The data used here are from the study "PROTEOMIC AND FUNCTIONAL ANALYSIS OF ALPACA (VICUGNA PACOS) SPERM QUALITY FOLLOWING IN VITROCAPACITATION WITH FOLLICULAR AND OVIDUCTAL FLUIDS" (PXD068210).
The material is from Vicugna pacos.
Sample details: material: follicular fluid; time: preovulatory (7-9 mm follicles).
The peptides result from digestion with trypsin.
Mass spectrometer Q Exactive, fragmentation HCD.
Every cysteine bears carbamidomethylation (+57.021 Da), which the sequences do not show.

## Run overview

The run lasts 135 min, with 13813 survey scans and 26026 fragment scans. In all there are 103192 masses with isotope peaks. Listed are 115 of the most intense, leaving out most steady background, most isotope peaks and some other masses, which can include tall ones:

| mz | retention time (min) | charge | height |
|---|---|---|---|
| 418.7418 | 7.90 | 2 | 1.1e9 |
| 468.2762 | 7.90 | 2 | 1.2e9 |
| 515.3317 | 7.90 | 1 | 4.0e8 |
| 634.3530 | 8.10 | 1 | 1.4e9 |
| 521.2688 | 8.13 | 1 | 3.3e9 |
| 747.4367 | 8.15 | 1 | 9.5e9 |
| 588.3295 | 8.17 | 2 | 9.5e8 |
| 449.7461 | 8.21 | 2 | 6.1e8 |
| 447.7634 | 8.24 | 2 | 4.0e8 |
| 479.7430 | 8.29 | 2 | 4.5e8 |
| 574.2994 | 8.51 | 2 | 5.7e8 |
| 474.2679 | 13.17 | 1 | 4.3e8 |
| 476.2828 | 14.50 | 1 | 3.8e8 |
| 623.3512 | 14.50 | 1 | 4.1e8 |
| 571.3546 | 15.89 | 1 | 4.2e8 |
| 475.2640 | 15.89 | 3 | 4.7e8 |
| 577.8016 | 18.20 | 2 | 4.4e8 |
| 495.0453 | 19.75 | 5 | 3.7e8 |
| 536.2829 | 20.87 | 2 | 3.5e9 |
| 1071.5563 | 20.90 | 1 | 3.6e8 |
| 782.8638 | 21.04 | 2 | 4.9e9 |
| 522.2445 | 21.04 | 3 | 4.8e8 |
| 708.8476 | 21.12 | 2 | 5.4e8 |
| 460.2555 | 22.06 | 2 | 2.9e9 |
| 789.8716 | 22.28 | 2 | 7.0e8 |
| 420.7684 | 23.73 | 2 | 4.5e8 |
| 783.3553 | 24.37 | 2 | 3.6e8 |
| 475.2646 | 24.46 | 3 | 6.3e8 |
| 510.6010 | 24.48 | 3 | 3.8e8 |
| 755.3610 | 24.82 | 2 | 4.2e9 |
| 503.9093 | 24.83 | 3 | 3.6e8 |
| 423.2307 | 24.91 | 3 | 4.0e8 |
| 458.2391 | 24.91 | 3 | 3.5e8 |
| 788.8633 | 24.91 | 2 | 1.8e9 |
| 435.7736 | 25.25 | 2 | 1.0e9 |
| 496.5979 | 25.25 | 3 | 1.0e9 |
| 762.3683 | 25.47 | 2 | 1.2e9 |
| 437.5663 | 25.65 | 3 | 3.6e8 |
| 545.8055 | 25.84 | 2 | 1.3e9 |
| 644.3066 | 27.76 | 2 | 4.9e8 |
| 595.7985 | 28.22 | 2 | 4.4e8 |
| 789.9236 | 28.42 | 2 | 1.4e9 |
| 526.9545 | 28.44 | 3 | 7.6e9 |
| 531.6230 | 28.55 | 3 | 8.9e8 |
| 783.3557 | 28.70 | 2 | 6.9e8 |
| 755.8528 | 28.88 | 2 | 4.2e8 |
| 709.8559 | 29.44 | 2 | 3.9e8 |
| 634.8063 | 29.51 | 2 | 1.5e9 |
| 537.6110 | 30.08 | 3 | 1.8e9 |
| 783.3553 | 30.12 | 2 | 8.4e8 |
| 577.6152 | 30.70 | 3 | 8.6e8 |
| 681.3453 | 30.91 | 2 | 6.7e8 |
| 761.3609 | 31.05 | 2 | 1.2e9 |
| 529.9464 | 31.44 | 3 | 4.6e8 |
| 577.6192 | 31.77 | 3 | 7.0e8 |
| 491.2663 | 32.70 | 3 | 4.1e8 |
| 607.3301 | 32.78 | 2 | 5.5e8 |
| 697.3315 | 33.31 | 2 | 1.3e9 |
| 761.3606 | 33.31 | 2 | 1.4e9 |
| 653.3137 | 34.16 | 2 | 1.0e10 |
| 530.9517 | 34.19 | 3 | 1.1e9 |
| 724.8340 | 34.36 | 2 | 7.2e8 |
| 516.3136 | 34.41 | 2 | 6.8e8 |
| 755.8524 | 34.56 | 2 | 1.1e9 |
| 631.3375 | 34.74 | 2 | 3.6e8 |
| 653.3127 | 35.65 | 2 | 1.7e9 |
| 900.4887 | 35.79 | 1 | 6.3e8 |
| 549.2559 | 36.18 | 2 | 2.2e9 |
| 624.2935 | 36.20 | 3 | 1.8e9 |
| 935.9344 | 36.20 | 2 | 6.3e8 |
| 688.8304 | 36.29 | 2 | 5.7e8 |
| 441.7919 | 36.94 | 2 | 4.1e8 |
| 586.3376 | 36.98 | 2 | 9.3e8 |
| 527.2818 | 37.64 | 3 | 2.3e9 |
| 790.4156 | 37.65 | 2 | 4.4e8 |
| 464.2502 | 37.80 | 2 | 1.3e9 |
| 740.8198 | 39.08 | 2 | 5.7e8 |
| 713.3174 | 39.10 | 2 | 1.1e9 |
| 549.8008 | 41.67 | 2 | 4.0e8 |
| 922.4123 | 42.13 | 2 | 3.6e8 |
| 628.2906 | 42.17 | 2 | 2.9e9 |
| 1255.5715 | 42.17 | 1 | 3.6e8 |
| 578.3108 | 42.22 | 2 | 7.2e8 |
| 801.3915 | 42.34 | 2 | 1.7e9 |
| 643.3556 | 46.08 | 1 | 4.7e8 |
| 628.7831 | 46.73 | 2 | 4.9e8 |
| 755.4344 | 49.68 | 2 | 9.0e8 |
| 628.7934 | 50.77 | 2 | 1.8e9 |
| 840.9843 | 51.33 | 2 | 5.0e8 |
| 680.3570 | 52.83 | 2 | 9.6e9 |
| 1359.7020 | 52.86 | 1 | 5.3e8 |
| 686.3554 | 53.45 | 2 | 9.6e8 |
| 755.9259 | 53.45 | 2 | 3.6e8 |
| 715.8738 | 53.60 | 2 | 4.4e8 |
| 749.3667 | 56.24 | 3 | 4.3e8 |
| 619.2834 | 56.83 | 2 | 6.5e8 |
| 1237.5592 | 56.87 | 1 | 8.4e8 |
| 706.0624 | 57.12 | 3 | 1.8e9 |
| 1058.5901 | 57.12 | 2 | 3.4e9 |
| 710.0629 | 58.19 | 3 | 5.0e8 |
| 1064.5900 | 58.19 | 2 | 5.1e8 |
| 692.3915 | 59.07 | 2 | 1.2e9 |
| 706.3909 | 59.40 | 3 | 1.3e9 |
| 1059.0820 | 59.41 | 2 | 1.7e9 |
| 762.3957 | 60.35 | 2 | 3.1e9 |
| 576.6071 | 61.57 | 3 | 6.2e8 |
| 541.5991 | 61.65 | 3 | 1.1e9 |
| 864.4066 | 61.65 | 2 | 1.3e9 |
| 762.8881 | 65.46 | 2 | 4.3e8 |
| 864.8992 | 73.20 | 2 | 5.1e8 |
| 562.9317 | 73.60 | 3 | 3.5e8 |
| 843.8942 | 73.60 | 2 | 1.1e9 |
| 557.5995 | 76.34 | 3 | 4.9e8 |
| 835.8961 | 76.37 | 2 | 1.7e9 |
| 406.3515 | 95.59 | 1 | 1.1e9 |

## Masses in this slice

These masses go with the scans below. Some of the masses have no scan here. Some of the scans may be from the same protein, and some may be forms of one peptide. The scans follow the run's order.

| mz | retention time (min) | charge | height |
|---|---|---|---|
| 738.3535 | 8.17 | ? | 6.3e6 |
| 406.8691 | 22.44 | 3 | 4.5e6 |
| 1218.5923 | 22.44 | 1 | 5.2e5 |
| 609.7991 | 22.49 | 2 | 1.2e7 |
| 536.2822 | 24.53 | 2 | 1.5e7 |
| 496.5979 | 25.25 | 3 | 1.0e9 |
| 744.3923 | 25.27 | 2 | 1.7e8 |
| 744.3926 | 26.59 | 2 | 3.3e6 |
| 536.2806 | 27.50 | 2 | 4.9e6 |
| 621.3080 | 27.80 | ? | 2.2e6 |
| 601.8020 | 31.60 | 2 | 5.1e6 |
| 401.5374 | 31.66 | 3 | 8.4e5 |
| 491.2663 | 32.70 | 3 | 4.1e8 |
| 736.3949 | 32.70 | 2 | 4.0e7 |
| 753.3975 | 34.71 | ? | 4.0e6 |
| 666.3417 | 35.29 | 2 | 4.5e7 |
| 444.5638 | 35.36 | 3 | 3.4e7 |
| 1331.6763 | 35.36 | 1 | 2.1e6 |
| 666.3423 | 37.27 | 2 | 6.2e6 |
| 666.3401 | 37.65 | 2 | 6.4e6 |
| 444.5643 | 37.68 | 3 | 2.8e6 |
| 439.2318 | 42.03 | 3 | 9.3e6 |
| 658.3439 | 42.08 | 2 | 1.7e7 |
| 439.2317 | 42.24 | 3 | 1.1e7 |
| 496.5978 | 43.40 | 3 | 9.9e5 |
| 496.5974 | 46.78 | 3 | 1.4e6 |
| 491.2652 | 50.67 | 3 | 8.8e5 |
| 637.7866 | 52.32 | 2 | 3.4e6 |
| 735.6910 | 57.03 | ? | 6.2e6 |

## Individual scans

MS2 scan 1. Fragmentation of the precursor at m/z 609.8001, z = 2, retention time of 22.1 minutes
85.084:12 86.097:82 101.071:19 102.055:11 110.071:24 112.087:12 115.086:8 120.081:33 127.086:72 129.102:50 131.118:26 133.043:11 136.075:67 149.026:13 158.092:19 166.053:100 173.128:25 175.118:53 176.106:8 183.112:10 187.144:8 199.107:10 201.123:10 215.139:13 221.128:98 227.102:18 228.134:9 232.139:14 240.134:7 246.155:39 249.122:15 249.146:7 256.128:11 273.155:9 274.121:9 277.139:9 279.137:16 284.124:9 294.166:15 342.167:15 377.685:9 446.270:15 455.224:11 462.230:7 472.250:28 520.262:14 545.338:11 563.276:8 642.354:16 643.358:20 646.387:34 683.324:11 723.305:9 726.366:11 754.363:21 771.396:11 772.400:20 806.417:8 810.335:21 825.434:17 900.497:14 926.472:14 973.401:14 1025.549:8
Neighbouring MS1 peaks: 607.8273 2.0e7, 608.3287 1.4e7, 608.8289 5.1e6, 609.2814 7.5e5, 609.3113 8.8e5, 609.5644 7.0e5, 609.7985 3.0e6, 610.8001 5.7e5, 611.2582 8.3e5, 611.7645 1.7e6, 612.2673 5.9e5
Candidates, best first:
1) RHPEYAVSLM[+15.9949] (99%)
Protein: Albumin (ALB, A0A6I9IHM8)
Peak identities: 86.10 (L/I immonium), 102.06 (E immonium), 110.07 (H immonium), 112.09 (R-NH3 immonium), 136.08 (Y immonium), 166.05 (y1), 215.14 (y2-CH4SO), 277.14 (b2-NH3), 279.14 (y2), 294.17 (b2), 342.17 (b5++), 377.69 (b6++), 520.26 (b4), 683.32 (b5), 726.37 (a6), 754.36 (b6)

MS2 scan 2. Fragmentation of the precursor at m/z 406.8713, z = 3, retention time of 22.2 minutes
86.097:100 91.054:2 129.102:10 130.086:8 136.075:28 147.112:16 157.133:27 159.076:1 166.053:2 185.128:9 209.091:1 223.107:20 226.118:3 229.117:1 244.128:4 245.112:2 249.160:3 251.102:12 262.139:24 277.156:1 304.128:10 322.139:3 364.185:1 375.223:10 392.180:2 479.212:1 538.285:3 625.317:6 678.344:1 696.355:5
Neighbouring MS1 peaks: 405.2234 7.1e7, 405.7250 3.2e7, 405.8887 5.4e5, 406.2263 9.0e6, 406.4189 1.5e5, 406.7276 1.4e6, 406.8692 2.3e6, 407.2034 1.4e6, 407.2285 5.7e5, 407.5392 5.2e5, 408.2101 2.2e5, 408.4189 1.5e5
Candidates, best first:
1) DGELLCGVLDK (40%)
Peak identities: 86.10 (L/I immonium), 129.10 (y1-H2O), 130.09 (y1-NH3), 147.11 (y1), 229.12 (int. LD), 244.13 (y2-H2O), 245.11 (y2-NH3), 262.14 (y2), 375.22 (y3)

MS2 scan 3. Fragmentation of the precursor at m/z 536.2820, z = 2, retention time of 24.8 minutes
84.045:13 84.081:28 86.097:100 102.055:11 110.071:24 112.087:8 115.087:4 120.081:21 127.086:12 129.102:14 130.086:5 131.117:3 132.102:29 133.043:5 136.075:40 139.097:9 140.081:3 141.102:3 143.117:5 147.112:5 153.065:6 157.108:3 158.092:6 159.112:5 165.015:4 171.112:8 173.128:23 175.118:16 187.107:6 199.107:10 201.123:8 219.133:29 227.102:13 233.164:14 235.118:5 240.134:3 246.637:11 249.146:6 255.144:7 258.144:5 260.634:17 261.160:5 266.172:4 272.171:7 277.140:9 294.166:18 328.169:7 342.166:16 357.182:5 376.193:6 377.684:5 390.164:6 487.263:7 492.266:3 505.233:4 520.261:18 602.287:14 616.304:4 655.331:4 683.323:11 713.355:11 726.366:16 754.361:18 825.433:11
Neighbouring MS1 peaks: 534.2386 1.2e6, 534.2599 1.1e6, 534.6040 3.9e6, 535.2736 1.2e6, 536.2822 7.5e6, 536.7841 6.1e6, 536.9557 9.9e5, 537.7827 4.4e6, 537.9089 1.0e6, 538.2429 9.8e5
Relative to scan 1, this peptide measures about 147.04 Da lighter. Shared peaks include that scan's b2, b4, b5, b5++, b6 and b6++. Shifted by that mass: that scan's y2 to 132.10 (y1 here).
Candidates, best first:
1) RHPEYAVSL (99%)
Protein: Albumin (ALB, A0A6I9IHM8)
Peak identities: 84.05 (E-H2O immonium), 86.10 (L/I immonium), 102.06 (E immonium), 110.07 (H immonium), 112.09 (R-NH3 immonium), 132.10 (y1), 136.08 (Y immonium), 143.12 (int. AV-CO), 159.11 (int. VS-CO), 171.11 (int. AV), 187.11 (int. VS), 199.11 (int. PE-CO), 201.12 (y2-H2O), 219.13 (y2), 227.10 (int. PE), 235.12 (int. HP), 240.13 (int. AVS-H2O), 258.14 (int. AVS), 260.63 (b4++), 266.17 (a2), 277.14 (b2-NH3), 294.17 (b2), 342.17 (b5++), 377.68 (b6++), 390.16 (int. PEY), 492.27 (a4), 520.26 (b4), 655.33 (a5), 683.32 (b5), 726.37 (a6), 754.36 (b6)

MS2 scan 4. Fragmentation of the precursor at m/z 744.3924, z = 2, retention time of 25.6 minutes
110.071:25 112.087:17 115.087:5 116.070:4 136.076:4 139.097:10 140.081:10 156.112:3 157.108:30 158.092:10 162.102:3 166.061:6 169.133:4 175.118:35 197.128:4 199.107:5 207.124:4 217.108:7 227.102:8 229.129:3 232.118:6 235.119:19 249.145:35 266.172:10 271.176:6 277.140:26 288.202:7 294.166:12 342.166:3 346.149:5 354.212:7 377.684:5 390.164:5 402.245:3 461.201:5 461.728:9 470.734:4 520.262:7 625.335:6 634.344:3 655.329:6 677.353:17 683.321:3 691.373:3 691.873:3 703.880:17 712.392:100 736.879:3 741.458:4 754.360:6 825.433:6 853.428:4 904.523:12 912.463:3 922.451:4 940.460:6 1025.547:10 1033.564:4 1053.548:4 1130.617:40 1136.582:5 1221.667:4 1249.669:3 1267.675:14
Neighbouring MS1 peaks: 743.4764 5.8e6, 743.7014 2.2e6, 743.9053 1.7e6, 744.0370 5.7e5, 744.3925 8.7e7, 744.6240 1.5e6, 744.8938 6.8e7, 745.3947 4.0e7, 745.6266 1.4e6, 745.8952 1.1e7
Relative to scan 1, the neutral mass is about 269.18 Da heavier. The peaks in common include scan 1's b2, b4, b5, b6 and b6++.
Candidates, best first:
1) RHPEYAVSLM[+15.9949]LR (99%)
Protein: Albumin (ALB, A0A6I9IHM8)
Peak identities: 110.07 (H immonium), 112.09 (R-NH3 immonium), 136.08 (Y immonium), 157.11 (y1-H2O), 158.09 (y1-NH3), 175.12 (y1), 266.17 (a2), 271.18 (y2-NH3), 277.14 (b2-NH3), 288.20 (y2), 294.17 (b2), 377.68 (b6++), 390.16 (int. PEY), 461.20 (int. PEYA), 461.73 (b8-H2O++), 470.73 (b8++), 520.26 (b4), 655.33 (a5), 683.32 (b5), 712.39 (parent-CH4SO++), 741.46 (y7-CH4SO), 754.36 (b6), 825.43 (a7), 853.43 (b7), 904.52 (y8-CH4SO), 912.46 (a8), 922.45 (b8-H2O), 940.46 (b8), 1025.55 (a9), 1033.56 (y9-CH4SO), 1053.55 (b9), 1130.62 (y10-CH4SO), 1136.58 (b10-CH4SO), 1249.67 (b11-CH4SO), 1267.68 (y11-CH4SO)

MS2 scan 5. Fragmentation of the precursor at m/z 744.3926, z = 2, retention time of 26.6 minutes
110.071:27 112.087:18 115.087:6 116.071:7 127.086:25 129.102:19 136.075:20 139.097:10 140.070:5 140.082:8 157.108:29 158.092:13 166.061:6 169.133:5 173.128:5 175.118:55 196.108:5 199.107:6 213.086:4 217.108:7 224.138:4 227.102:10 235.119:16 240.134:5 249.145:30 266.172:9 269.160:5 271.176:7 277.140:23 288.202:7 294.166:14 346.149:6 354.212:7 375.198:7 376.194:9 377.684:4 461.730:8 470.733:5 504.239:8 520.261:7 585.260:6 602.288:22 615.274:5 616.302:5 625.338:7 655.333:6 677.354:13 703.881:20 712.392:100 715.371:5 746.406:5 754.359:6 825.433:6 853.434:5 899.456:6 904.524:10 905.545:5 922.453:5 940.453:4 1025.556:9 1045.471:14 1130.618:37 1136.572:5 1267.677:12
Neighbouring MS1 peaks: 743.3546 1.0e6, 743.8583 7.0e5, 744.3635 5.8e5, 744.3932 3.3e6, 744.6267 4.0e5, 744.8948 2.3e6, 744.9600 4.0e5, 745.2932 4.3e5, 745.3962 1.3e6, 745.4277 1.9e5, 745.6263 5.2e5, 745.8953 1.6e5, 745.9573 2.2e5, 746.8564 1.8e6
Same precursor as scan 4. Recurring here: scan 4's b4, b6, b6++, b7, b8, b8++, y1 and y2.
Candidates, best first:
1) RHPEYAVSLM[+15.9949]LR (99%)
Protein: Albumin (ALB, A0A6I9IHM8)
Peak identities: 110.07 (H immonium), 112.09 (R-NH3 immonium), 136.08 (Y immonium), 157.11 (y1-H2O), 158.09 (y1-NH3), 175.12 (y1), 266.17 (a2), 271.18 (y2-NH3), 277.14 (b2-NH3), 288.20 (y2), 294.17 (b2), 377.68 (b6++), 461.73 (b8-H2O++), 470.73 (b8++), 520.26 (b4), 712.39 (parent-CH4SO++), 754.36 (b6), 825.43 (a7), 853.43 (b7), 904.52 (y8-CH4SO), 922.45 (b8-H2O), 940.45 (b8), 1130.62 (y10-CH4SO), 1267.68 (y11-CH4SO)

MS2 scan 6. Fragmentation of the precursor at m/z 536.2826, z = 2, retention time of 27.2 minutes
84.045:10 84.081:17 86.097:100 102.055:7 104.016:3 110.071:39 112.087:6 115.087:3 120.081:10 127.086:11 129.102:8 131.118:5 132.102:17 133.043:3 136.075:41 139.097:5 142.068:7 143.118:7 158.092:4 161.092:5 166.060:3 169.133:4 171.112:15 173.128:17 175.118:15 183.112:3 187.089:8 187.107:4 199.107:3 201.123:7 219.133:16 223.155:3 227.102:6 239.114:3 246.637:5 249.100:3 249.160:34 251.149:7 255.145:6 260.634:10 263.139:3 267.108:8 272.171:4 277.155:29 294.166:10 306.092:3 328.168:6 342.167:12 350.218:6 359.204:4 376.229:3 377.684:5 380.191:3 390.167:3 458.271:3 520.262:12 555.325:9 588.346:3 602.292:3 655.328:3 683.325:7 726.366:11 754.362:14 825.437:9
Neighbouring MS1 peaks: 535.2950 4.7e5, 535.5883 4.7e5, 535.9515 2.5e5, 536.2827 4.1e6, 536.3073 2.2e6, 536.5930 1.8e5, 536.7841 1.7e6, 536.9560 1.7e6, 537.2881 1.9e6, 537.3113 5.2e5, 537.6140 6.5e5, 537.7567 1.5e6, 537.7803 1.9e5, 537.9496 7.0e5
The same precursor as scan 3, but 2 min later. The peaks in common include scan 3's b4, b4++, b5, b5++, b6, b6++, y1 and y2.
Candidates, best first:
1) RHPEYAVSL (98%)
Protein: Albumin (ALB, A0A6I9IHM8)
Peak identities: 84.05 (E-H2O immonium), 86.10 (L/I immonium), 102.06 (E immonium), 110.07 (H immonium), 112.09 (R-NH3 immonium), 132.10 (y1), 136.08 (Y immonium), 143.12 (int. AV-CO), 171.11 (int. AV), 187.11 (int. VS), 199.11 (int. PE-CO), 201.12 (y2-H2O), 219.13 (y2), 227.10 (int. PE), 260.63 (b4++), 294.17 (b2), 342.17 (b5++), 377.68 (b6++), 390.17 (int. PEY), 520.26 (b4), 655.33 (a5), 683.33 (b5), 726.37 (a6), 754.36 (b6)

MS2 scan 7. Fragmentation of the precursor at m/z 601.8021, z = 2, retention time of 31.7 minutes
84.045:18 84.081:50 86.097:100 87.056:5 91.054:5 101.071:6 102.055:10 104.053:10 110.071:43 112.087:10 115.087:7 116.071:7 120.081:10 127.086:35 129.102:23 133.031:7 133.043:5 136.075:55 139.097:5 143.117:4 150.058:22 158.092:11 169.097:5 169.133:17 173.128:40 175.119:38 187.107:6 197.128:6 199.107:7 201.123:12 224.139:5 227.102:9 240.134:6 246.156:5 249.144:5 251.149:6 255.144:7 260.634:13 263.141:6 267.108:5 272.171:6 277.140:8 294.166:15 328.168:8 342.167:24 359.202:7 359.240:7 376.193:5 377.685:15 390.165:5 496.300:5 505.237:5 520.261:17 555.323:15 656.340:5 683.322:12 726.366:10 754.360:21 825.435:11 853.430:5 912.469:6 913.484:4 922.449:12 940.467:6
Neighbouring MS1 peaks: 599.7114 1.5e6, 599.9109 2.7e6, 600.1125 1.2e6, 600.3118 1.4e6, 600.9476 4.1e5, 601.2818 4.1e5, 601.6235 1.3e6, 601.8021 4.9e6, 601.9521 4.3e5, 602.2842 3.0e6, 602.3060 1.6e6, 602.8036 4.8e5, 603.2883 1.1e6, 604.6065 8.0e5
Against scan 1, this peptide measures about 16.00 Da lighter. The peaks in common include that scan's b2, b4, b5, b5++, b6 and b6++. Shifted by that mass: that scan's y1 to 150.06, y2 to 263.14.
Candidates, best first:
1) RHPEYAVSLM (99%)
Protein: Albumin (ALB, A0A6I9IHM8)
Peak identities: 84.05 (E-H2O immonium), 86.10 (L/I immonium), 102.06 (E immonium), 104.05 (M immonium), 110.07 (H immonium), 112.09 (R-NH3 immonium), 136.08 (Y immonium), 150.06 (y1), 169.10 (int. VS-H2O), 173.13 (int. SL-CO), 187.11 (int. VS), 199.11 (int. PE-CO), 201.12 (int. SL), 227.10 (int. PE), 263.14 (y2), 277.14 (b2-NH3), 294.17 (b2), 342.17 (b5++), 377.69 (b6++), 390.17 (int. PEY), 520.26 (b4), 683.32 (b5), 726.37 (a6), 754.36 (b6), 825.44 (a7), 853.43 (b7), 912.47 (a8), 922.45 (b8-H2O), 940.47 (b8)

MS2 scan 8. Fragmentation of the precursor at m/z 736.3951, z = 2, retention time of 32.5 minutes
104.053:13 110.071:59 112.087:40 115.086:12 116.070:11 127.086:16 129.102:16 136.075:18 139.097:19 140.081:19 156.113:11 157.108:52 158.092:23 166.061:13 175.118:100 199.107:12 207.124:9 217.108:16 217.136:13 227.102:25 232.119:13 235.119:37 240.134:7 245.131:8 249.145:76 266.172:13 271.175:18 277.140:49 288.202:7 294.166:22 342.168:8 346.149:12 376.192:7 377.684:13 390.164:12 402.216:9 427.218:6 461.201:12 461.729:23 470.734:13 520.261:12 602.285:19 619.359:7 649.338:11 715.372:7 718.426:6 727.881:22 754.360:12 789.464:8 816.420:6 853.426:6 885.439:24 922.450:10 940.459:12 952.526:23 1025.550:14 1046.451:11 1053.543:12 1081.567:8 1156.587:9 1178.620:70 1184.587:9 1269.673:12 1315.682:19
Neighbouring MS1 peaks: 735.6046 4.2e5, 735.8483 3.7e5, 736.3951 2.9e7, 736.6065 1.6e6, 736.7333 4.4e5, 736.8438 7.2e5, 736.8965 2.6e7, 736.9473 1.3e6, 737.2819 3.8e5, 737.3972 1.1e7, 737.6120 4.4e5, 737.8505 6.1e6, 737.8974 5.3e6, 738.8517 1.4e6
Relative to scan 4, the neutral mass is about 15.99 Da lighter. Shared peaks include that scan's b6, b6++, b7, b8, b8++, b9, y1 and y2.
Candidates, best first:
1) RHPEYAVSLMLR (99%)
Protein: Albumin (ALB, A0A6I9IHM8)
Peak identities: 104.05 (M immonium), 110.07 (H immonium), 112.09 (R-NH3 immonium), 136.08 (Y immonium), 157.11 (y1-H2O), 158.09 (y1-NH3), 175.12 (y1), 199.11 (int. PE-CO), 207.12 (int. HP-CO), 217.14 (int. LM-CO), 227.10 (int. PE), 235.12 (int. HP), 245.13 (int. LM), 266.17 (a2), 271.18 (y2-NH3), 277.14 (b2-NH3), 288.20 (y2), 294.17 (b2), 377.68 (b6++), 390.16 (int. PEY), 402.22 (y3-NH3), 427.22 (b7++), 461.20 (int. PEYA), 461.73 (b8-H2O++), 470.73 (b8++), 520.26 (b4), 619.36 (y5), 649.34 (b11++), 718.43 (y6), 727.88 (parent-NH3++), 754.36 (b6), 789.46 (y7), 853.43 (b7), 922.45 (b8-H2O), 940.46 (b8), 952.53 (y8), 1025.55 (a9), 1053.54 (b9), 1081.57 (y9), 1156.59 (a10), 1178.62 (y10), 1184.59 (b10), 1315.68 (y11)

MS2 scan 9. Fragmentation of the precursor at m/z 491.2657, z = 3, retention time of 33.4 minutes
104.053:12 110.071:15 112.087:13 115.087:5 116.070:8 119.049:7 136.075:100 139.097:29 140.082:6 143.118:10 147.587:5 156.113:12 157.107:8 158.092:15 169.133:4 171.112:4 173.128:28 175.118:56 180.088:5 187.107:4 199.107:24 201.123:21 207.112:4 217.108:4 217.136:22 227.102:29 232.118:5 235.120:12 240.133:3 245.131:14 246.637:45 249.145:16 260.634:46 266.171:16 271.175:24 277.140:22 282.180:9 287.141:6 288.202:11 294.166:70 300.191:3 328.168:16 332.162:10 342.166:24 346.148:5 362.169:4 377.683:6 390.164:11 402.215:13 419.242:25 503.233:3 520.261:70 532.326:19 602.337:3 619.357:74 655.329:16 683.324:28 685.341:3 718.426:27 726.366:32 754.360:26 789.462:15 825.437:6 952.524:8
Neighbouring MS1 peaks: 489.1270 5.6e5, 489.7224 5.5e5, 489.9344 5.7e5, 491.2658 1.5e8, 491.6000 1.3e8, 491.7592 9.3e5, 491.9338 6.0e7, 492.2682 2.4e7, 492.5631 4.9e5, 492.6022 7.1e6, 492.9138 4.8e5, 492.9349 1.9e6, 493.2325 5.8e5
Same neutral mass as scan 8, at another charge. Shared peaks include scan 8's b6, b6++, y1, y2, y5, y6, y7 and y8.
Candidates, best first:
1) RHPEYAVSLMLR (99%)
Protein: Albumin (ALB, A0A6I9IHM8)
Peak identities: 104.05 (M immonium), 110.07 (H immonium), 112.09 (R-NH3 immonium), 136.08 (Y immonium), 143.12 (int. AV-CO), 147.59 (b2++), 157.11 (y1-H2O), 158.09 (y1-NH3), 171.11 (int. AV), 173.13 (int. SL-CO), 175.12 (y1), 187.11 (b3-H2O++), 199.11 (int. PE-CO), 201.12 (int. SL), 217.14 (int. LM-CO), 227.10 (int. PE), 235.12 (int. HP), 245.13 (int. LM), 260.63 (b4++), 266.17 (a2), 271.18 (y2-NH3), 277.14 (b2-NH3), 282.18 (int. VSL-H2O), 288.20 (y2), 294.17 (b2), 300.19 (int. VSL), 332.16 (int. SLM), 342.17 (b5++), 377.68 (b6++), 390.16 (int. PEY), 402.22 (y3-NH3), 419.24 (y3), 503.23 (b4-NH3), 520.26 (b4), 532.33 (y4), 602.34 (y5-NH3), 619.36 (y5), 655.33 (a5), 683.32 (b5), 718.43 (y6), 726.37 (a6), 754.36 (b6), 789.46 (y7), 952.52 (y8)

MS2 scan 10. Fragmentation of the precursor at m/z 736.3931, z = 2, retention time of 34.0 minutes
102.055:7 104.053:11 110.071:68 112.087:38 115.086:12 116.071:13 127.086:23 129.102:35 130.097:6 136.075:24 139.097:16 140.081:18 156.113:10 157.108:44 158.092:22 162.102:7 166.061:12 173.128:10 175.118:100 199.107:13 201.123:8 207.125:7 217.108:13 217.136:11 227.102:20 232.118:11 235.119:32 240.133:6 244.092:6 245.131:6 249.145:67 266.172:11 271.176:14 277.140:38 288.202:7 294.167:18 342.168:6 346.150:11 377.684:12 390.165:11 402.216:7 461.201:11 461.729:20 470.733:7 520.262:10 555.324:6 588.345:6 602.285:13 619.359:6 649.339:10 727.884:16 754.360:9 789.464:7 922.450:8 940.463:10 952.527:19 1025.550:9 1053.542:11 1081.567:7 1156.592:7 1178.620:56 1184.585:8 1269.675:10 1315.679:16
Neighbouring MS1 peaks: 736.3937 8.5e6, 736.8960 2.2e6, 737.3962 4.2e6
Same neutral mass as scan 9, at another charge. Shared peaks include that scan's b4, b6, b6++, y1, y2, y5, y7 and y8.
Candidates, best first:
1) RHPEYAVSLMLR (99%)
Protein: Albumin (ALB, A0A6I9IHM8)
Peak identities: 102.06 (E immonium), 104.05 (M immonium), 110.07 (H immonium), 112.09 (R-NH3 immonium), 136.08 (Y immonium), 157.11 (y1-H2O), 158.09 (y1-NH3), 173.13 (int. SL-CO), 175.12 (y1), 199.11 (int. PE-CO), 201.12 (int. SL), 207.13 (int. HP-CO), 217.14 (int. LM-CO), 227.10 (int. PE), 235.12 (int. HP), 245.13 (int. LM), 266.17 (a2), 271.18 (y2-NH3), 277.14 (b2-NH3), 288.20 (y2), 294.17 (b2), 377.68 (b6++), 390.17 (int. PEY), 402.22 (y3-NH3), 461.20 (int. PEYA), 461.73 (b8-H2O++), 470.73 (b8++), 520.26 (b4), 619.36 (y5), 649.34 (b11++), 727.88 (parent-NH3++), 754.36 (b6), 789.46 (y7), 922.45 (b8-H2O), 940.46 (b8), 952.53 (y8), 1025.55 (a9), 1053.54 (b9), 1081.57 (y9), 1156.59 (a10), 1178.62 (y10), 1184.59 (b10), 1315.68 (y11)

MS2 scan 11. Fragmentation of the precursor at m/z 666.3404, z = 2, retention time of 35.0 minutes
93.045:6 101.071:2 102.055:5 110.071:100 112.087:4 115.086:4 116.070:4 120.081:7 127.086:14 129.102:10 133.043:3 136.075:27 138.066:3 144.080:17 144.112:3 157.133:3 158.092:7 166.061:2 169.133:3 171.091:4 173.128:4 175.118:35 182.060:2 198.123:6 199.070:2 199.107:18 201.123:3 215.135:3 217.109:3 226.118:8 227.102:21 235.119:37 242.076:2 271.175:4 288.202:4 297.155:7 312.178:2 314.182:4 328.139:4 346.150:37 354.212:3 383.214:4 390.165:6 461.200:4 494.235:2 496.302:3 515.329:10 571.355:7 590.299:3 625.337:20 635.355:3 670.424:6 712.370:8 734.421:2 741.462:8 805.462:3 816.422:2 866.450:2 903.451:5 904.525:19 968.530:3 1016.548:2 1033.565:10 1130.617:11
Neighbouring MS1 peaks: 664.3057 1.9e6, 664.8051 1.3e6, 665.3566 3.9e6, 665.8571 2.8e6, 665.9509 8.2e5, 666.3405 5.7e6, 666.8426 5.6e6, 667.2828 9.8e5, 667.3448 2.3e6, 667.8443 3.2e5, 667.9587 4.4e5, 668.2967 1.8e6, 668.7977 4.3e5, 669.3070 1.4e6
Candidates, best first:
1) HPEYAVSLM[+15.9949]LR (99%)
Protein: Albumin (ALB, A0A6I9IHM8)
Peak identities: 102.06 (E immonium), 110.07 (H immonium), 112.09 (R-NH3 immonium), 136.08 (Y immonium), 158.09 (y1-NH3), 173.13 (int. SL-CO), 175.12 (y1), 199.11 (int. PE-CO), 201.12 (int. SL), 217.11 (b2-H2O), 227.10 (int. PE), 235.12 (b2), 271.18 (y2-NH3), 288.20 (y2), 346.15 (b3-H2O), 390.17 (int. PEY), 461.20 (int. PEYA), 571.36 (y5-CH4SO), 635.36 (y5), 670.42 (y6-CH4SO), 734.42 (y6), 741.46 (y7-CH4SO), 805.46 (y7), 904.53 (y8-CH4SO), 968.53 (y8), 1033.57 (y9-CH4SO), 1130.62 (y10-CH4SO)

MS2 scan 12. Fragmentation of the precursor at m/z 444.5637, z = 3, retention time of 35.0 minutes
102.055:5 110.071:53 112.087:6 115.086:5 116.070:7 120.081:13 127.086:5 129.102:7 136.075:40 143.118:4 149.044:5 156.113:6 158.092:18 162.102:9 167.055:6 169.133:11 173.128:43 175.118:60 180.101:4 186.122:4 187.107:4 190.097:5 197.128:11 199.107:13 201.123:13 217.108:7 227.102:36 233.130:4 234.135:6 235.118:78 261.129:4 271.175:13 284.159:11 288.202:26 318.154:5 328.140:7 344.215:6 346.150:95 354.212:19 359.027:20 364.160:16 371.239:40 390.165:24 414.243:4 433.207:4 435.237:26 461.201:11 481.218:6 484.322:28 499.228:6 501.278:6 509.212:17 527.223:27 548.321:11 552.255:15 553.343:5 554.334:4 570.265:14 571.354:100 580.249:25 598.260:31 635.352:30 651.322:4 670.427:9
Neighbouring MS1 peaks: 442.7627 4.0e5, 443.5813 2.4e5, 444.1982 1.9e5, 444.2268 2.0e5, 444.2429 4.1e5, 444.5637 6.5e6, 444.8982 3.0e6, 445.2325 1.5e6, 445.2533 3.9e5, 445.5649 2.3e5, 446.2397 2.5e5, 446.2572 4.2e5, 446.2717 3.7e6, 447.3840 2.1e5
Same neutral mass as scan 11, in a different charge state and at about the same time. The peaks in common include that scan's b2, y1, y2 and y5.
Candidates, best first:
1) HPEYAVSLM[+15.9949]LR (99%)
Protein: Albumin (ALB, A0A6I9IHM8)
Peak identities: 102.06 (E immonium), 110.07 (H immonium), 112.09 (R-NH3 immonium), 136.08 (Y immonium), 158.09 (y1-NH3), 173.13 (int. SL-CO), 175.12 (y1), 187.11 (int. VS), 199.11 (int. PE-CO), 201.12 (int. SL), 217.11 (b2-H2O), 227.10 (int. PE), 235.12 (b2), 271.18 (y2-NH3), 288.20 (y2), 346.15 (b3-H2O), 364.16 (b3), 371.24 (y3-CH4SO), 390.17 (int. PEY), 435.24 (y3), 461.20 (int. PEYA), 484.32 (y4-CH4SO), 499.23 (a4), 509.21 (b4-H2O), 527.22 (b4), 548.32 (y4), 570.27 (a5), 571.35 (y5-CH4SO), 580.25 (b5-H2O), 598.26 (b5), 635.35 (y5), 670.43 (y6-CH4SO)

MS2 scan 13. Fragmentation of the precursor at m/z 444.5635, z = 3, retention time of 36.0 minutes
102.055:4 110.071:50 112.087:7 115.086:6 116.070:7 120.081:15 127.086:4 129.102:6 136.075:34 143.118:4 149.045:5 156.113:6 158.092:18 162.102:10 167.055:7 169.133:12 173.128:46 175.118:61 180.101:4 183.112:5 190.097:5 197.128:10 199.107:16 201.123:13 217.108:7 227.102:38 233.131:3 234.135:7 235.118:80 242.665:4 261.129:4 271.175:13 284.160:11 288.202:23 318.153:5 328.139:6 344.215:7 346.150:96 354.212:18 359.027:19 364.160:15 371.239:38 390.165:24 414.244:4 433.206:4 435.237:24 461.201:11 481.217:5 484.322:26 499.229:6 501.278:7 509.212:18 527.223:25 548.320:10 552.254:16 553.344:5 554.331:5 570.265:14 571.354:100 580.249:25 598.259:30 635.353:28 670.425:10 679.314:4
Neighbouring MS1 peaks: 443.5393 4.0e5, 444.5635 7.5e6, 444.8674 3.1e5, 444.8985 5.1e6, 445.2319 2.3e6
Same precursor as scan 12. The peaks in common include scan 12's b3, b4, b5, y1, y2, y3, y4 and y5.
Candidates, best first:
1) HPEYAVSLM[+15.9949]LR (99%)
Protein: Albumin (ALB, A0A6I9IHM8)
Peak identities: 102.06 (E immonium), 110.07 (H immonium), 112.09 (R-NH3 immonium), 136.08 (Y immonium), 158.09 (y1-NH3), 173.13 (int. SL-CO), 175.12 (y1), 183.11 (int. SL-H2O), 199.11 (int. PE-CO), 201.12 (int. SL), 217.11 (b2-H2O), 227.10 (int. PE), 235.12 (b2), 271.18 (y2-NH3), 288.20 (y2), 346.15 (b3-H2O), 364.16 (b3), 371.24 (y3-CH4SO), 390.17 (int. PEY), 435.24 (y3), 461.20 (int. PEYA), 484.32 (y4-CH4SO), 499.23 (a4), 509.21 (b4-H2O), 527.22 (b4), 548.32 (y4), 570.27 (a5), 571.35 (y5-CH4SO), 580.25 (b5-H2O), 598.26 (b5), 635.35 (y5), 670.43 (y6-CH4SO), 679.31 (b6-H2O)

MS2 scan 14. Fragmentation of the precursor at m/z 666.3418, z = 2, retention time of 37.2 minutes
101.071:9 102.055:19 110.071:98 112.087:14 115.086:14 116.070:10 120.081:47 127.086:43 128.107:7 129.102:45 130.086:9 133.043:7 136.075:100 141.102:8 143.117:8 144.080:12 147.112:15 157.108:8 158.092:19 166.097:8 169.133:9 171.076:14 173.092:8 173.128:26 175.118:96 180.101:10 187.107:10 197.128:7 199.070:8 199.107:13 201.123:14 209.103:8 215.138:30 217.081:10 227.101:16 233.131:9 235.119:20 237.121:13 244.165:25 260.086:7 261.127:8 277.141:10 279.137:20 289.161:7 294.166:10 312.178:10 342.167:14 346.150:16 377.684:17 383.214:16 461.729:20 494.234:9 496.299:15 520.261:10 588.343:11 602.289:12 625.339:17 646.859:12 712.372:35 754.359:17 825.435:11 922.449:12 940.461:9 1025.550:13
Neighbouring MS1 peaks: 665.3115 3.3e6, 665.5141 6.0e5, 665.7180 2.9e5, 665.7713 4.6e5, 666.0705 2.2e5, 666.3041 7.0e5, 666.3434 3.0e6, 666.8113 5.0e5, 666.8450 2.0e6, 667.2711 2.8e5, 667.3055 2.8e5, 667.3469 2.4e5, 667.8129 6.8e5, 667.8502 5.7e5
Against scan 1, this peptide measures about 113.08 Da heavier. Shared peaks include that scan's b2, b4, b5++, b6 and b6++. Shifted by that mass: that scan's y1 to 279.14 (y2 here).
Candidates, best first:
1) RHPEYAVSLM[+15.9949]L (85%)
Protein: Albumin (ALB, A0A6I9IHM8)
Peak identities: 102.06 (E immonium), 110.07 (H immonium), 112.09 (R-NH3 immonium), 136.08 (Y immonium), 215.14 (y2-CH4SO), 261.13 (y2-H2O), 277.14 (b2-NH3), 279.14 (y2), 294.17 (b2), 342.17 (b5++), 377.68 (b6++), 461.73 (b8-H2O++), 520.26 (b4), 754.36 (b6), 922.45 (b8-H2O), 940.46 (b8)

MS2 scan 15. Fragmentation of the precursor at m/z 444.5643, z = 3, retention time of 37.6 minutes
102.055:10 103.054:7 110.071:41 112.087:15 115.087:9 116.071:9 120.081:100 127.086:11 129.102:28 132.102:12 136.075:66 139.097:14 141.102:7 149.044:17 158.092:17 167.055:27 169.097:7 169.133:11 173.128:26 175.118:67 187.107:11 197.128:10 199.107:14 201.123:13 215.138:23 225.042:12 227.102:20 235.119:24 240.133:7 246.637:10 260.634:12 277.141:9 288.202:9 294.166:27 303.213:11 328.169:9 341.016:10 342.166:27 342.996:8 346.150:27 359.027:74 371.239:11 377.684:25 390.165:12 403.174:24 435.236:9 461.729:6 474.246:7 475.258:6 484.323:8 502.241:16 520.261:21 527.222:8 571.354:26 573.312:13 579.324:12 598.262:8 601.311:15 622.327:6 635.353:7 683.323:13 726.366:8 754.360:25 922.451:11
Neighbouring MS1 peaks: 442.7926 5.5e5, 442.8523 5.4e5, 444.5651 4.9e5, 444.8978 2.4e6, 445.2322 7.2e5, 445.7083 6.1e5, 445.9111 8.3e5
The same neutral mass as scan 14, at another charge and at about the same time. Shared peaks include scan 14's b2, b4, b5++, b6 and b6++.
Candidates, best first:
1) RHPEYAVSLM[+15.9949]L (70%)
2) HPEYAVSLM[+15.9949]LR (25%)
Protein: Albumin (ALB, A0A6I9IHM8), if the peptide is right
Peak identities under the best match: 102.06 (E immonium), 110.07 (H immonium), 112.09 (R-NH3 immonium), 132.10 (y1), 136.08 (Y immonium), 187.11 (b3-H2O++), 215.14 (y2-CH4SO), 260.63 (b4++), 277.14 (b2-NH3), 294.17 (b2), 342.17 (b5++), 377.68 (b6++), 390.17 (int. PEY), 461.73 (b8-H2O++), 520.26 (b4), 527.22 (int. HPEY), 683.32 (b5), 726.37 (a6), 754.36 (b6), 922.45 (b8-H2O)

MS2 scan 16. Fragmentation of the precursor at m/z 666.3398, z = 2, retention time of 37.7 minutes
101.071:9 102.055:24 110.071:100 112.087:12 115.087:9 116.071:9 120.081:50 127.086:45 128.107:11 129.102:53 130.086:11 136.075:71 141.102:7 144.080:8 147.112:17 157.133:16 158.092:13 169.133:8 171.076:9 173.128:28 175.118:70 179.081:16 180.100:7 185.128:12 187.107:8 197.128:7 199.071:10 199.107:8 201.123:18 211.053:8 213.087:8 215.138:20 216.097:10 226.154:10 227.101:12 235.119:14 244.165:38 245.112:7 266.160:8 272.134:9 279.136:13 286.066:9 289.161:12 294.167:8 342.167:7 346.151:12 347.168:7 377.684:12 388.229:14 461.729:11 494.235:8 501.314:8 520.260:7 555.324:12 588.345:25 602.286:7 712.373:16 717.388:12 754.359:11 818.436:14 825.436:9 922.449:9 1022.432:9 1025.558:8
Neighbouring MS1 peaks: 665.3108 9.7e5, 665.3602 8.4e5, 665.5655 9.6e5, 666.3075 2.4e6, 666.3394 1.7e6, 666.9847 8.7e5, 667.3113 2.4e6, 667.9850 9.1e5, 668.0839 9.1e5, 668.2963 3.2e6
The same neutral mass and time as scan 14, whose b2, b4, b5++, b6, b6++ and y2 recur. So this is probably the same peptide, though this scan can't settle it alone.
Candidates, best first: unknown

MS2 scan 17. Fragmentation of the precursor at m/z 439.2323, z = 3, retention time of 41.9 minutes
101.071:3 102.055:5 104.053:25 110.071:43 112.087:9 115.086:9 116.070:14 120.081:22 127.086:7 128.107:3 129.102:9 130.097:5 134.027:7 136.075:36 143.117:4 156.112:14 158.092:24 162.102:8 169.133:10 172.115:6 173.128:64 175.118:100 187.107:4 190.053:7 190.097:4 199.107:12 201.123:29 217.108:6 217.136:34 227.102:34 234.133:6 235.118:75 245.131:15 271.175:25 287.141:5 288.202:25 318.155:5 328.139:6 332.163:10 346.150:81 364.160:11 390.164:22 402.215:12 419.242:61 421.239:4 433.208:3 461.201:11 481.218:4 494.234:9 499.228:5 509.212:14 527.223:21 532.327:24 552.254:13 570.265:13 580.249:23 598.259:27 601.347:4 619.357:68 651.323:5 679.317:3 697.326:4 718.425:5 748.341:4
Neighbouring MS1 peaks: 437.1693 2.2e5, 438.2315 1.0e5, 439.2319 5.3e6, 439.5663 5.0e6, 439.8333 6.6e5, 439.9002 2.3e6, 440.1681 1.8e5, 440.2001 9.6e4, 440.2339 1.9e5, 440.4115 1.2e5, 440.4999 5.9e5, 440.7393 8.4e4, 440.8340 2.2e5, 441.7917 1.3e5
Compared with scan 11, this peptide measures about 15.99 Da lighter. Recurring here: scan 11's b2, y1 and y2. Moved by the same mass: that scan's y5 to 619.36, y6 to 718.43.
Candidates, best first:
1) HPEYAVSLMLR (99%)
Protein: Albumin (ALB, A0A6I9IHM8)
Peak identities: 102.06 (E immonium), 104.05 (M immonium), 110.07 (H immonium), 112.09 (R-NH3 immonium), 136.08 (Y immonium), 158.09 (y1-NH3), 173.13 (int. SL-CO), 175.12 (y1), 187.11 (int. VS), 199.11 (int. PE-CO), 201.12 (int. SL), 217.11 (b2-H2O), 217.14 (int. LM-CO), 227.10 (int. PE), 235.12 (b2), 245.13 (int. LM), 271.18 (y2-NH3), 288.20 (y2), 332.16 (int. SLM), 346.15 (b3-H2O), 364.16 (b3), 390.16 (int. PEY), 402.22 (y3-NH3), 419.24 (y3), 461.20 (int. PEYA), 499.23 (a4), 509.21 (b4-H2O), 527.22 (b4), 532.33 (y4), 570.27 (a5), 580.25 (b5-H2O), 598.26 (b5), 601.35 (y5-H2O), 619.36 (y5), 679.32 (b6-H2O), 697.33 (b6), 718.43 (y6)

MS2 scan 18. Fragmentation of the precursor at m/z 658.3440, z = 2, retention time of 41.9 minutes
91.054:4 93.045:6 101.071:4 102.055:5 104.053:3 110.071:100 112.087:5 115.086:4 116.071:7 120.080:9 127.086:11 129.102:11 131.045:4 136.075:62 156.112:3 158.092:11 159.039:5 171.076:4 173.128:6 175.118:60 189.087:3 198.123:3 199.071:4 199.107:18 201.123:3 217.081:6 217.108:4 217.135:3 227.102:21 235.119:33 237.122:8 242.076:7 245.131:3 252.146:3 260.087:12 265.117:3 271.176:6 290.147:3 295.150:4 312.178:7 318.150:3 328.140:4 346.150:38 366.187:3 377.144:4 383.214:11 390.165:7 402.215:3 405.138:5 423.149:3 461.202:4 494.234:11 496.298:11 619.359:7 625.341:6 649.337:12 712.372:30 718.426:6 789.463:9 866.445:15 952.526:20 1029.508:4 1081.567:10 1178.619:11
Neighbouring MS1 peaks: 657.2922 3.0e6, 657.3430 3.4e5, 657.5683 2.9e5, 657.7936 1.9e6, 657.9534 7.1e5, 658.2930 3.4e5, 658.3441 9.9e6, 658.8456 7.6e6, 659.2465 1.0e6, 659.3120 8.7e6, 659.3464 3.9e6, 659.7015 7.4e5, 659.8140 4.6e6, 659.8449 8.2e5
The same neutral mass as scan 17, in a different charge state and at about the same time. Shared peaks include scan 17's b2, y1, y5 and y6.
Candidates, best first:
1) HPEYAVSLMLR (99%)
Protein: Albumin (ALB, A0A6I9IHM8)
Peak identities: 102.06 (E immonium), 104.05 (M immonium), 110.07 (H immonium), 112.09 (R-NH3 immonium), 136.08 (Y immonium), 158.09 (y1-NH3), 173.13 (int. SL-CO), 175.12 (y1), 199.11 (int. PE-CO), 201.12 (int. SL), 217.11 (b2-H2O), 217.14 (int. LM-CO), 227.10 (int. PE), 235.12 (b2), 245.13 (int. LM), 271.18 (y2-NH3), 346.15 (b3-H2O), 390.17 (int. PEY), 402.22 (y3-NH3), 461.20 (int. PEYA), 619.36 (y5), 649.34 (parent-H2O++), 718.43 (y6), 789.46 (y7), 952.53 (y8), 1081.57 (y9), 1178.62 (y10)

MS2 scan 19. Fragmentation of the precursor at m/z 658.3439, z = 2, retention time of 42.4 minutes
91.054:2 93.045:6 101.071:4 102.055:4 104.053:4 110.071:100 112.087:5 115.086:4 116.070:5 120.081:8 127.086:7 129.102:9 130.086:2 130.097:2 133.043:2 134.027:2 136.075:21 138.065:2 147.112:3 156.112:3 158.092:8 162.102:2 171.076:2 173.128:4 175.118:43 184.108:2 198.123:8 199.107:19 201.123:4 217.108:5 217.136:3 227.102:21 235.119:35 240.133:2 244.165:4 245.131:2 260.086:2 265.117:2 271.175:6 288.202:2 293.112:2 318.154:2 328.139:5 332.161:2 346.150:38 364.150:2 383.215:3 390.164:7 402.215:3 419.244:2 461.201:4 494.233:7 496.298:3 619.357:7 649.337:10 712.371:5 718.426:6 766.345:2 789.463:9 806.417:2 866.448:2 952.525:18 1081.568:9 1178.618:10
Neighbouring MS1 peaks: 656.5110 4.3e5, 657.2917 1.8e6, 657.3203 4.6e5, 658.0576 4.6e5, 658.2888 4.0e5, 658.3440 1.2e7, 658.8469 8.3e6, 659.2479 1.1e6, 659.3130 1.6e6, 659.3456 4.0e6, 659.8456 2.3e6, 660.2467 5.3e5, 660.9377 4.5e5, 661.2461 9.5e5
The same precursor as scan 18. Shared peaks include scan 18's b2, y1, y5, y6, y7, y8, y9 and y10.
Candidates, best first:
1) HPEYAVSLMLR (99%)
Protein: Albumin (ALB, A0A6I9IHM8)
Peak identities: 102.06 (E immonium), 104.05 (M immonium), 110.07 (H immonium), 112.09 (R-NH3 immonium), 136.08 (Y immonium), 158.09 (y1-NH3), 173.13 (int. SL-CO), 175.12 (y1), 199.11 (int. PE-CO), 201.12 (int. SL), 217.11 (b2-H2O), 217.14 (int. LM-CO), 227.10 (int. PE), 235.12 (b2), 245.13 (int. LM), 265.12 (int. EY-CO), 271.18 (y2-NH3), 288.20 (y2), 293.11 (int. EY), 332.16 (int. SLM), 346.15 (b3-H2O), 364.15 (int. EYA), 390.16 (int. PEY), 402.22 (y3-NH3), 419.24 (y3), 461.20 (int. PEYA), 619.36 (y5), 649.34 (parent-H2O++), 718.43 (y6), 766.35 (b7-H2O), 789.46 (y7), 952.53 (y8), 1081.57 (y9), 1178.62 (y10)

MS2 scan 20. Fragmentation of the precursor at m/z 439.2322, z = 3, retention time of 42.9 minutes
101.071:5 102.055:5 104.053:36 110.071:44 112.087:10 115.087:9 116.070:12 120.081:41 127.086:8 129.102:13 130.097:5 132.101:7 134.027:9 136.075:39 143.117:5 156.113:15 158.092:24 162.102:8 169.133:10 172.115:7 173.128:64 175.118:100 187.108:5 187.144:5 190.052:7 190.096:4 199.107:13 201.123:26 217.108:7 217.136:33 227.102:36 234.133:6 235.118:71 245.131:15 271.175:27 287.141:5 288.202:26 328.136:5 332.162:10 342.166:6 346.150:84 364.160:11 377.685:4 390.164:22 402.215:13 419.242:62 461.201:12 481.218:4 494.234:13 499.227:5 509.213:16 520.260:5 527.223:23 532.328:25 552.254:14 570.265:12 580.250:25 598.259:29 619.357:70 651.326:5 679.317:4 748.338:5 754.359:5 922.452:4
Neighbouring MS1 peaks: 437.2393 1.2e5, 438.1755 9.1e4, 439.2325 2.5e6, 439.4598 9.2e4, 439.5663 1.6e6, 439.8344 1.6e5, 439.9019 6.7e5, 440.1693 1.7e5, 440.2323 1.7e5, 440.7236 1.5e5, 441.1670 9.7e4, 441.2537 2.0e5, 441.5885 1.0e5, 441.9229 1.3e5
The same precursor as scan 17. Shared peaks include scan 17's b3, b4, b5, y1, y2, y3, y4 and y5.
Candidates, best first:
1) HPEYAVSLMLR (99%)
Protein: Albumin (ALB, A0A6I9IHM8)
Peak identities: 102.06 (E immonium), 104.05 (M immonium), 110.07 (H immonium), 112.09 (R-NH3 immonium), 136.08 (Y immonium), 158.09 (y1-NH3), 173.13 (int. SL-CO), 175.12 (y1), 187.11 (int. VS), 199.11 (int. PE-CO), 201.12 (int. SL), 217.11 (b2-H2O), 217.14 (int. LM-CO), 227.10 (int. PE), 235.12 (b2), 245.13 (int. LM), 271.18 (y2-NH3), 288.20 (y2), 332.16 (int. SLM), 346.15 (b3-H2O), 364.16 (b3), 390.16 (int. PEY), 402.22 (y3-NH3), 419.24 (y3), 461.20 (int. PEYA), 499.23 (a4), 509.21 (b4-H2O), 527.22 (b4), 532.33 (y4), 570.27 (a5), 580.25 (b5-H2O), 598.26 (b5), 619.36 (y5), 679.32 (b6-H2O)

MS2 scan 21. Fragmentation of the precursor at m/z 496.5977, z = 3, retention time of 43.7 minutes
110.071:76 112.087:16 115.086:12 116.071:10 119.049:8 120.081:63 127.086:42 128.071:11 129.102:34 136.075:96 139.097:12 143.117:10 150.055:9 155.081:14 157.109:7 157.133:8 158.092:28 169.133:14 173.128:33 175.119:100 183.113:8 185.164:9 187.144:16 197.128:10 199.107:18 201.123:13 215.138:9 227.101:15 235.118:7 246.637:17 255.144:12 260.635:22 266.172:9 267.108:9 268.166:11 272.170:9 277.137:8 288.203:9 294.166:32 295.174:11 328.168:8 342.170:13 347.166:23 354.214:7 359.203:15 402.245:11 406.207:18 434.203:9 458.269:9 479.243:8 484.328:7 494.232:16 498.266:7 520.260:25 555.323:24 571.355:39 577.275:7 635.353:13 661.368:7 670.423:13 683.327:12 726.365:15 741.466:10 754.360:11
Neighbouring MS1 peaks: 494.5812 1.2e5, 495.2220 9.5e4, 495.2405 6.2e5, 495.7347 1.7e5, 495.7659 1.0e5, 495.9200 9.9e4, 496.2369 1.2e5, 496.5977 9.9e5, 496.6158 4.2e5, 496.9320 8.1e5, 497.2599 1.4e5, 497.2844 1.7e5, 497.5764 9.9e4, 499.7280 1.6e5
Same neutral mass as scan 5, at another charge, but 17 min later. Recurring here: scan 5's b2, b4, b6, y1 and y2.
Candidates, best first:
1) RHPEYAVSLM[+15.9949]LR (99%)
Protein: Albumin (ALB, A0A6I9IHM8)
Peak identities: 110.07 (H immonium), 112.09 (R-NH3 immonium), 136.08 (Y immonium), 157.11 (y1-H2O), 158.09 (y1-NH3), 175.12 (y1), 260.64 (b4++), 266.17 (a2), 277.14 (b2-NH3), 288.20 (y2), 294.17 (b2), 342.17 (b5++), 359.20 (y6-NH3++), 520.26 (b4), 571.36 (y5-CH4SO), 635.35 (y5), 670.42 (y6-CH4SO), 683.33 (b5), 726.37 (a6), 754.36 (b6)

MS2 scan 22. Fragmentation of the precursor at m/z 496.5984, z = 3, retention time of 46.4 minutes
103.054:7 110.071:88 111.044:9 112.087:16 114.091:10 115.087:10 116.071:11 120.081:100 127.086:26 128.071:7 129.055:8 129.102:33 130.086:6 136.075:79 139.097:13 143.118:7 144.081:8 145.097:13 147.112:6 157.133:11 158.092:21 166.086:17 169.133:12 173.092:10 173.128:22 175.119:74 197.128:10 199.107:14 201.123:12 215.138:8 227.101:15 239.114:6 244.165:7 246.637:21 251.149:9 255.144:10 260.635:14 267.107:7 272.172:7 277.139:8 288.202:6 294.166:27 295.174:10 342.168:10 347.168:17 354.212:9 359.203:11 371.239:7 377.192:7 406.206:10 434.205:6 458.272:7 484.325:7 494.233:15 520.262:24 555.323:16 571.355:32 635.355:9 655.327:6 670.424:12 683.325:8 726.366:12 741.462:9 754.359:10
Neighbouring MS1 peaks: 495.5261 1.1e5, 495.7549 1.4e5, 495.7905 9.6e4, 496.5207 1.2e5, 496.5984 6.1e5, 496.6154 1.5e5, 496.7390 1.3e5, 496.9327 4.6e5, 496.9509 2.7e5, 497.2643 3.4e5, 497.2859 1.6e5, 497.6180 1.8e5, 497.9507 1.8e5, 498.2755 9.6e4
Same precursor as scan 21, but 3 min later. The peaks in common include scan 21's b4, b4++, b5, b5++, b6, y1, y2 and y5.
Candidates, best first:
1) RHPEYAVSLM[+15.9949]LR (99%)
Protein: Albumin (ALB, A0A6I9IHM8)
Peak identities: 110.07 (H immonium), 112.09 (R-NH3 immonium), 136.08 (Y immonium), 158.09 (y1-NH3), 175.12 (y1), 260.64 (b4++), 277.14 (b2-NH3), 288.20 (y2), 294.17 (b2), 342.17 (b5++), 359.20 (y6-NH3++), 371.24 (y3-CH4SO), 484.33 (y4-CH4SO), 520.26 (b4), 571.36 (y5-CH4SO), 635.36 (y5), 655.33 (a5), 670.42 (y6-CH4SO), 683.33 (b5), 726.37 (a6), 741.46 (y7-CH4SO), 754.36 (b6)

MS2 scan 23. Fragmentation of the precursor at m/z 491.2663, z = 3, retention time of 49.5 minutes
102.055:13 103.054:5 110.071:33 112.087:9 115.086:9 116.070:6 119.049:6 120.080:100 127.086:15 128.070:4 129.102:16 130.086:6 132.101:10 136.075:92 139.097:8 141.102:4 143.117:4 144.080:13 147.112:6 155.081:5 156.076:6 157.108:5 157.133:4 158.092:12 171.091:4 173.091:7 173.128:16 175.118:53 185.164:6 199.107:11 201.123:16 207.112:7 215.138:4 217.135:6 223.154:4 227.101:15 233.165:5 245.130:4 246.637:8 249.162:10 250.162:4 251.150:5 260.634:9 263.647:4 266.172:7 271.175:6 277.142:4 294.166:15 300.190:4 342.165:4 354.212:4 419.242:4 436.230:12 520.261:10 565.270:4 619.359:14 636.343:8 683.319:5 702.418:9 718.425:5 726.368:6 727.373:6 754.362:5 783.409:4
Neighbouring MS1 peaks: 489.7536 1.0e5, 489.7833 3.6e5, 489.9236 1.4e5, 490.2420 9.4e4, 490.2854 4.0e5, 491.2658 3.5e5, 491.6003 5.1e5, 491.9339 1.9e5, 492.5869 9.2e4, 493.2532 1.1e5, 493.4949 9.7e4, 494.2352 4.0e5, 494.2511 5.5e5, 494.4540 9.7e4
Same neutral mass as scan 8, in a different charge state, but 17 min later. Recurring here: that scan's b2, b4, b6, y1, y5 and y6.
Candidates, best first:
1) RHPEYAVSLMLR (99%)
Protein: Albumin (ALB, A0A6I9IHM8)
Peak identities: 102.06 (E immonium), 110.07 (H immonium), 112.09 (R-NH3 immonium), 136.08 (Y immonium), 157.11 (y1-H2O), 158.09 (y1-NH3), 175.12 (y1), 260.63 (b4++), 266.17 (a2), 271.18 (y2-NH3), 277.14 (b2-NH3), 294.17 (b2), 300.19 (int. VSL), 342.17 (b5++), 419.24 (y3), 520.26 (b4), 619.36 (y5), 683.32 (b5), 718.43 (y6), 726.37 (a6), 754.36 (b6)

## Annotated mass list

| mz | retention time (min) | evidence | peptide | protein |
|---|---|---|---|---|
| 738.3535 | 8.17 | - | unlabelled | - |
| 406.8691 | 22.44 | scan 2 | DGELLCGVLDK (only a guess) | - |
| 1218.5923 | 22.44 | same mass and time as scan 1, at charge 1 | RHPEYAVSLM[+15.9949] | ALB |
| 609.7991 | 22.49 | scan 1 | RHPEYAVSLM[+15.9949] | ALB |
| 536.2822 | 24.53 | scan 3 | RHPEYAVSL | ALB |
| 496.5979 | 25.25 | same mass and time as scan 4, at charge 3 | RHPEYAVSLM[+15.9949]LR | ALB |
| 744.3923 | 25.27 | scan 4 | RHPEYAVSLM[+15.9949]LR | ALB |
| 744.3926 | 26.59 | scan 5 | RHPEYAVSLM[+15.9949]LR | ALB |
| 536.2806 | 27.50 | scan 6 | RHPEYAVSL | ALB |
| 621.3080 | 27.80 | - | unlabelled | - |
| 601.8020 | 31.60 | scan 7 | RHPEYAVSLM | ALB |
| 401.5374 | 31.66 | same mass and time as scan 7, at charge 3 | RHPEYAVSLM | ALB |
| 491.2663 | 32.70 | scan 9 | RHPEYAVSLMLR | ALB |
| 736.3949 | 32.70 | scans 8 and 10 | RHPEYAVSLMLR | ALB |
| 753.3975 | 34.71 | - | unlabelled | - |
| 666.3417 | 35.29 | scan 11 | HPEYAVSLM[+15.9949]LR | ALB |
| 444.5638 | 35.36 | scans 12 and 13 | HPEYAVSLM[+15.9949]LR | ALB |
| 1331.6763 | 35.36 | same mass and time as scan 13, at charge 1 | HPEYAVSLM[+15.9949]LR | ALB |
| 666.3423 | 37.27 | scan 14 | RHPEYAVSLM[+15.9949]L | ALB |
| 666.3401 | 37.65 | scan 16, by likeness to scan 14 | RHPEYAVSLM[+15.9949]L | ALB |
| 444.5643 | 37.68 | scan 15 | RHPEYAVSLM[+15.9949]L (uncertain) | ALB, if the peptide is right |
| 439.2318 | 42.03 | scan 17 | HPEYAVSLMLR | ALB |
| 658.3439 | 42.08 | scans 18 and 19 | HPEYAVSLMLR | ALB |
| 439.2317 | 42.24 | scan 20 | HPEYAVSLMLR | ALB |
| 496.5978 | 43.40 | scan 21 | RHPEYAVSLM[+15.9949]LR | ALB |
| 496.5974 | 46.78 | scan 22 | RHPEYAVSLM[+15.9949]LR | ALB |
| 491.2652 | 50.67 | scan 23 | RHPEYAVSLMLR | ALB |
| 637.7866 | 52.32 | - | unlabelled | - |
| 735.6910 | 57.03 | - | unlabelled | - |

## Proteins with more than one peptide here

- Scans 1, 3, 4, 5, 6, 7, 8, 9, 10, 11, 12, 13, 14, 17, 18, 19, 20, 21, 22 and 23: 5 peptides of Albumin (ALB, A0A6I9IHM8). These scans cover residues 360-371 of its 607 residues. Scan 15 may belong here too.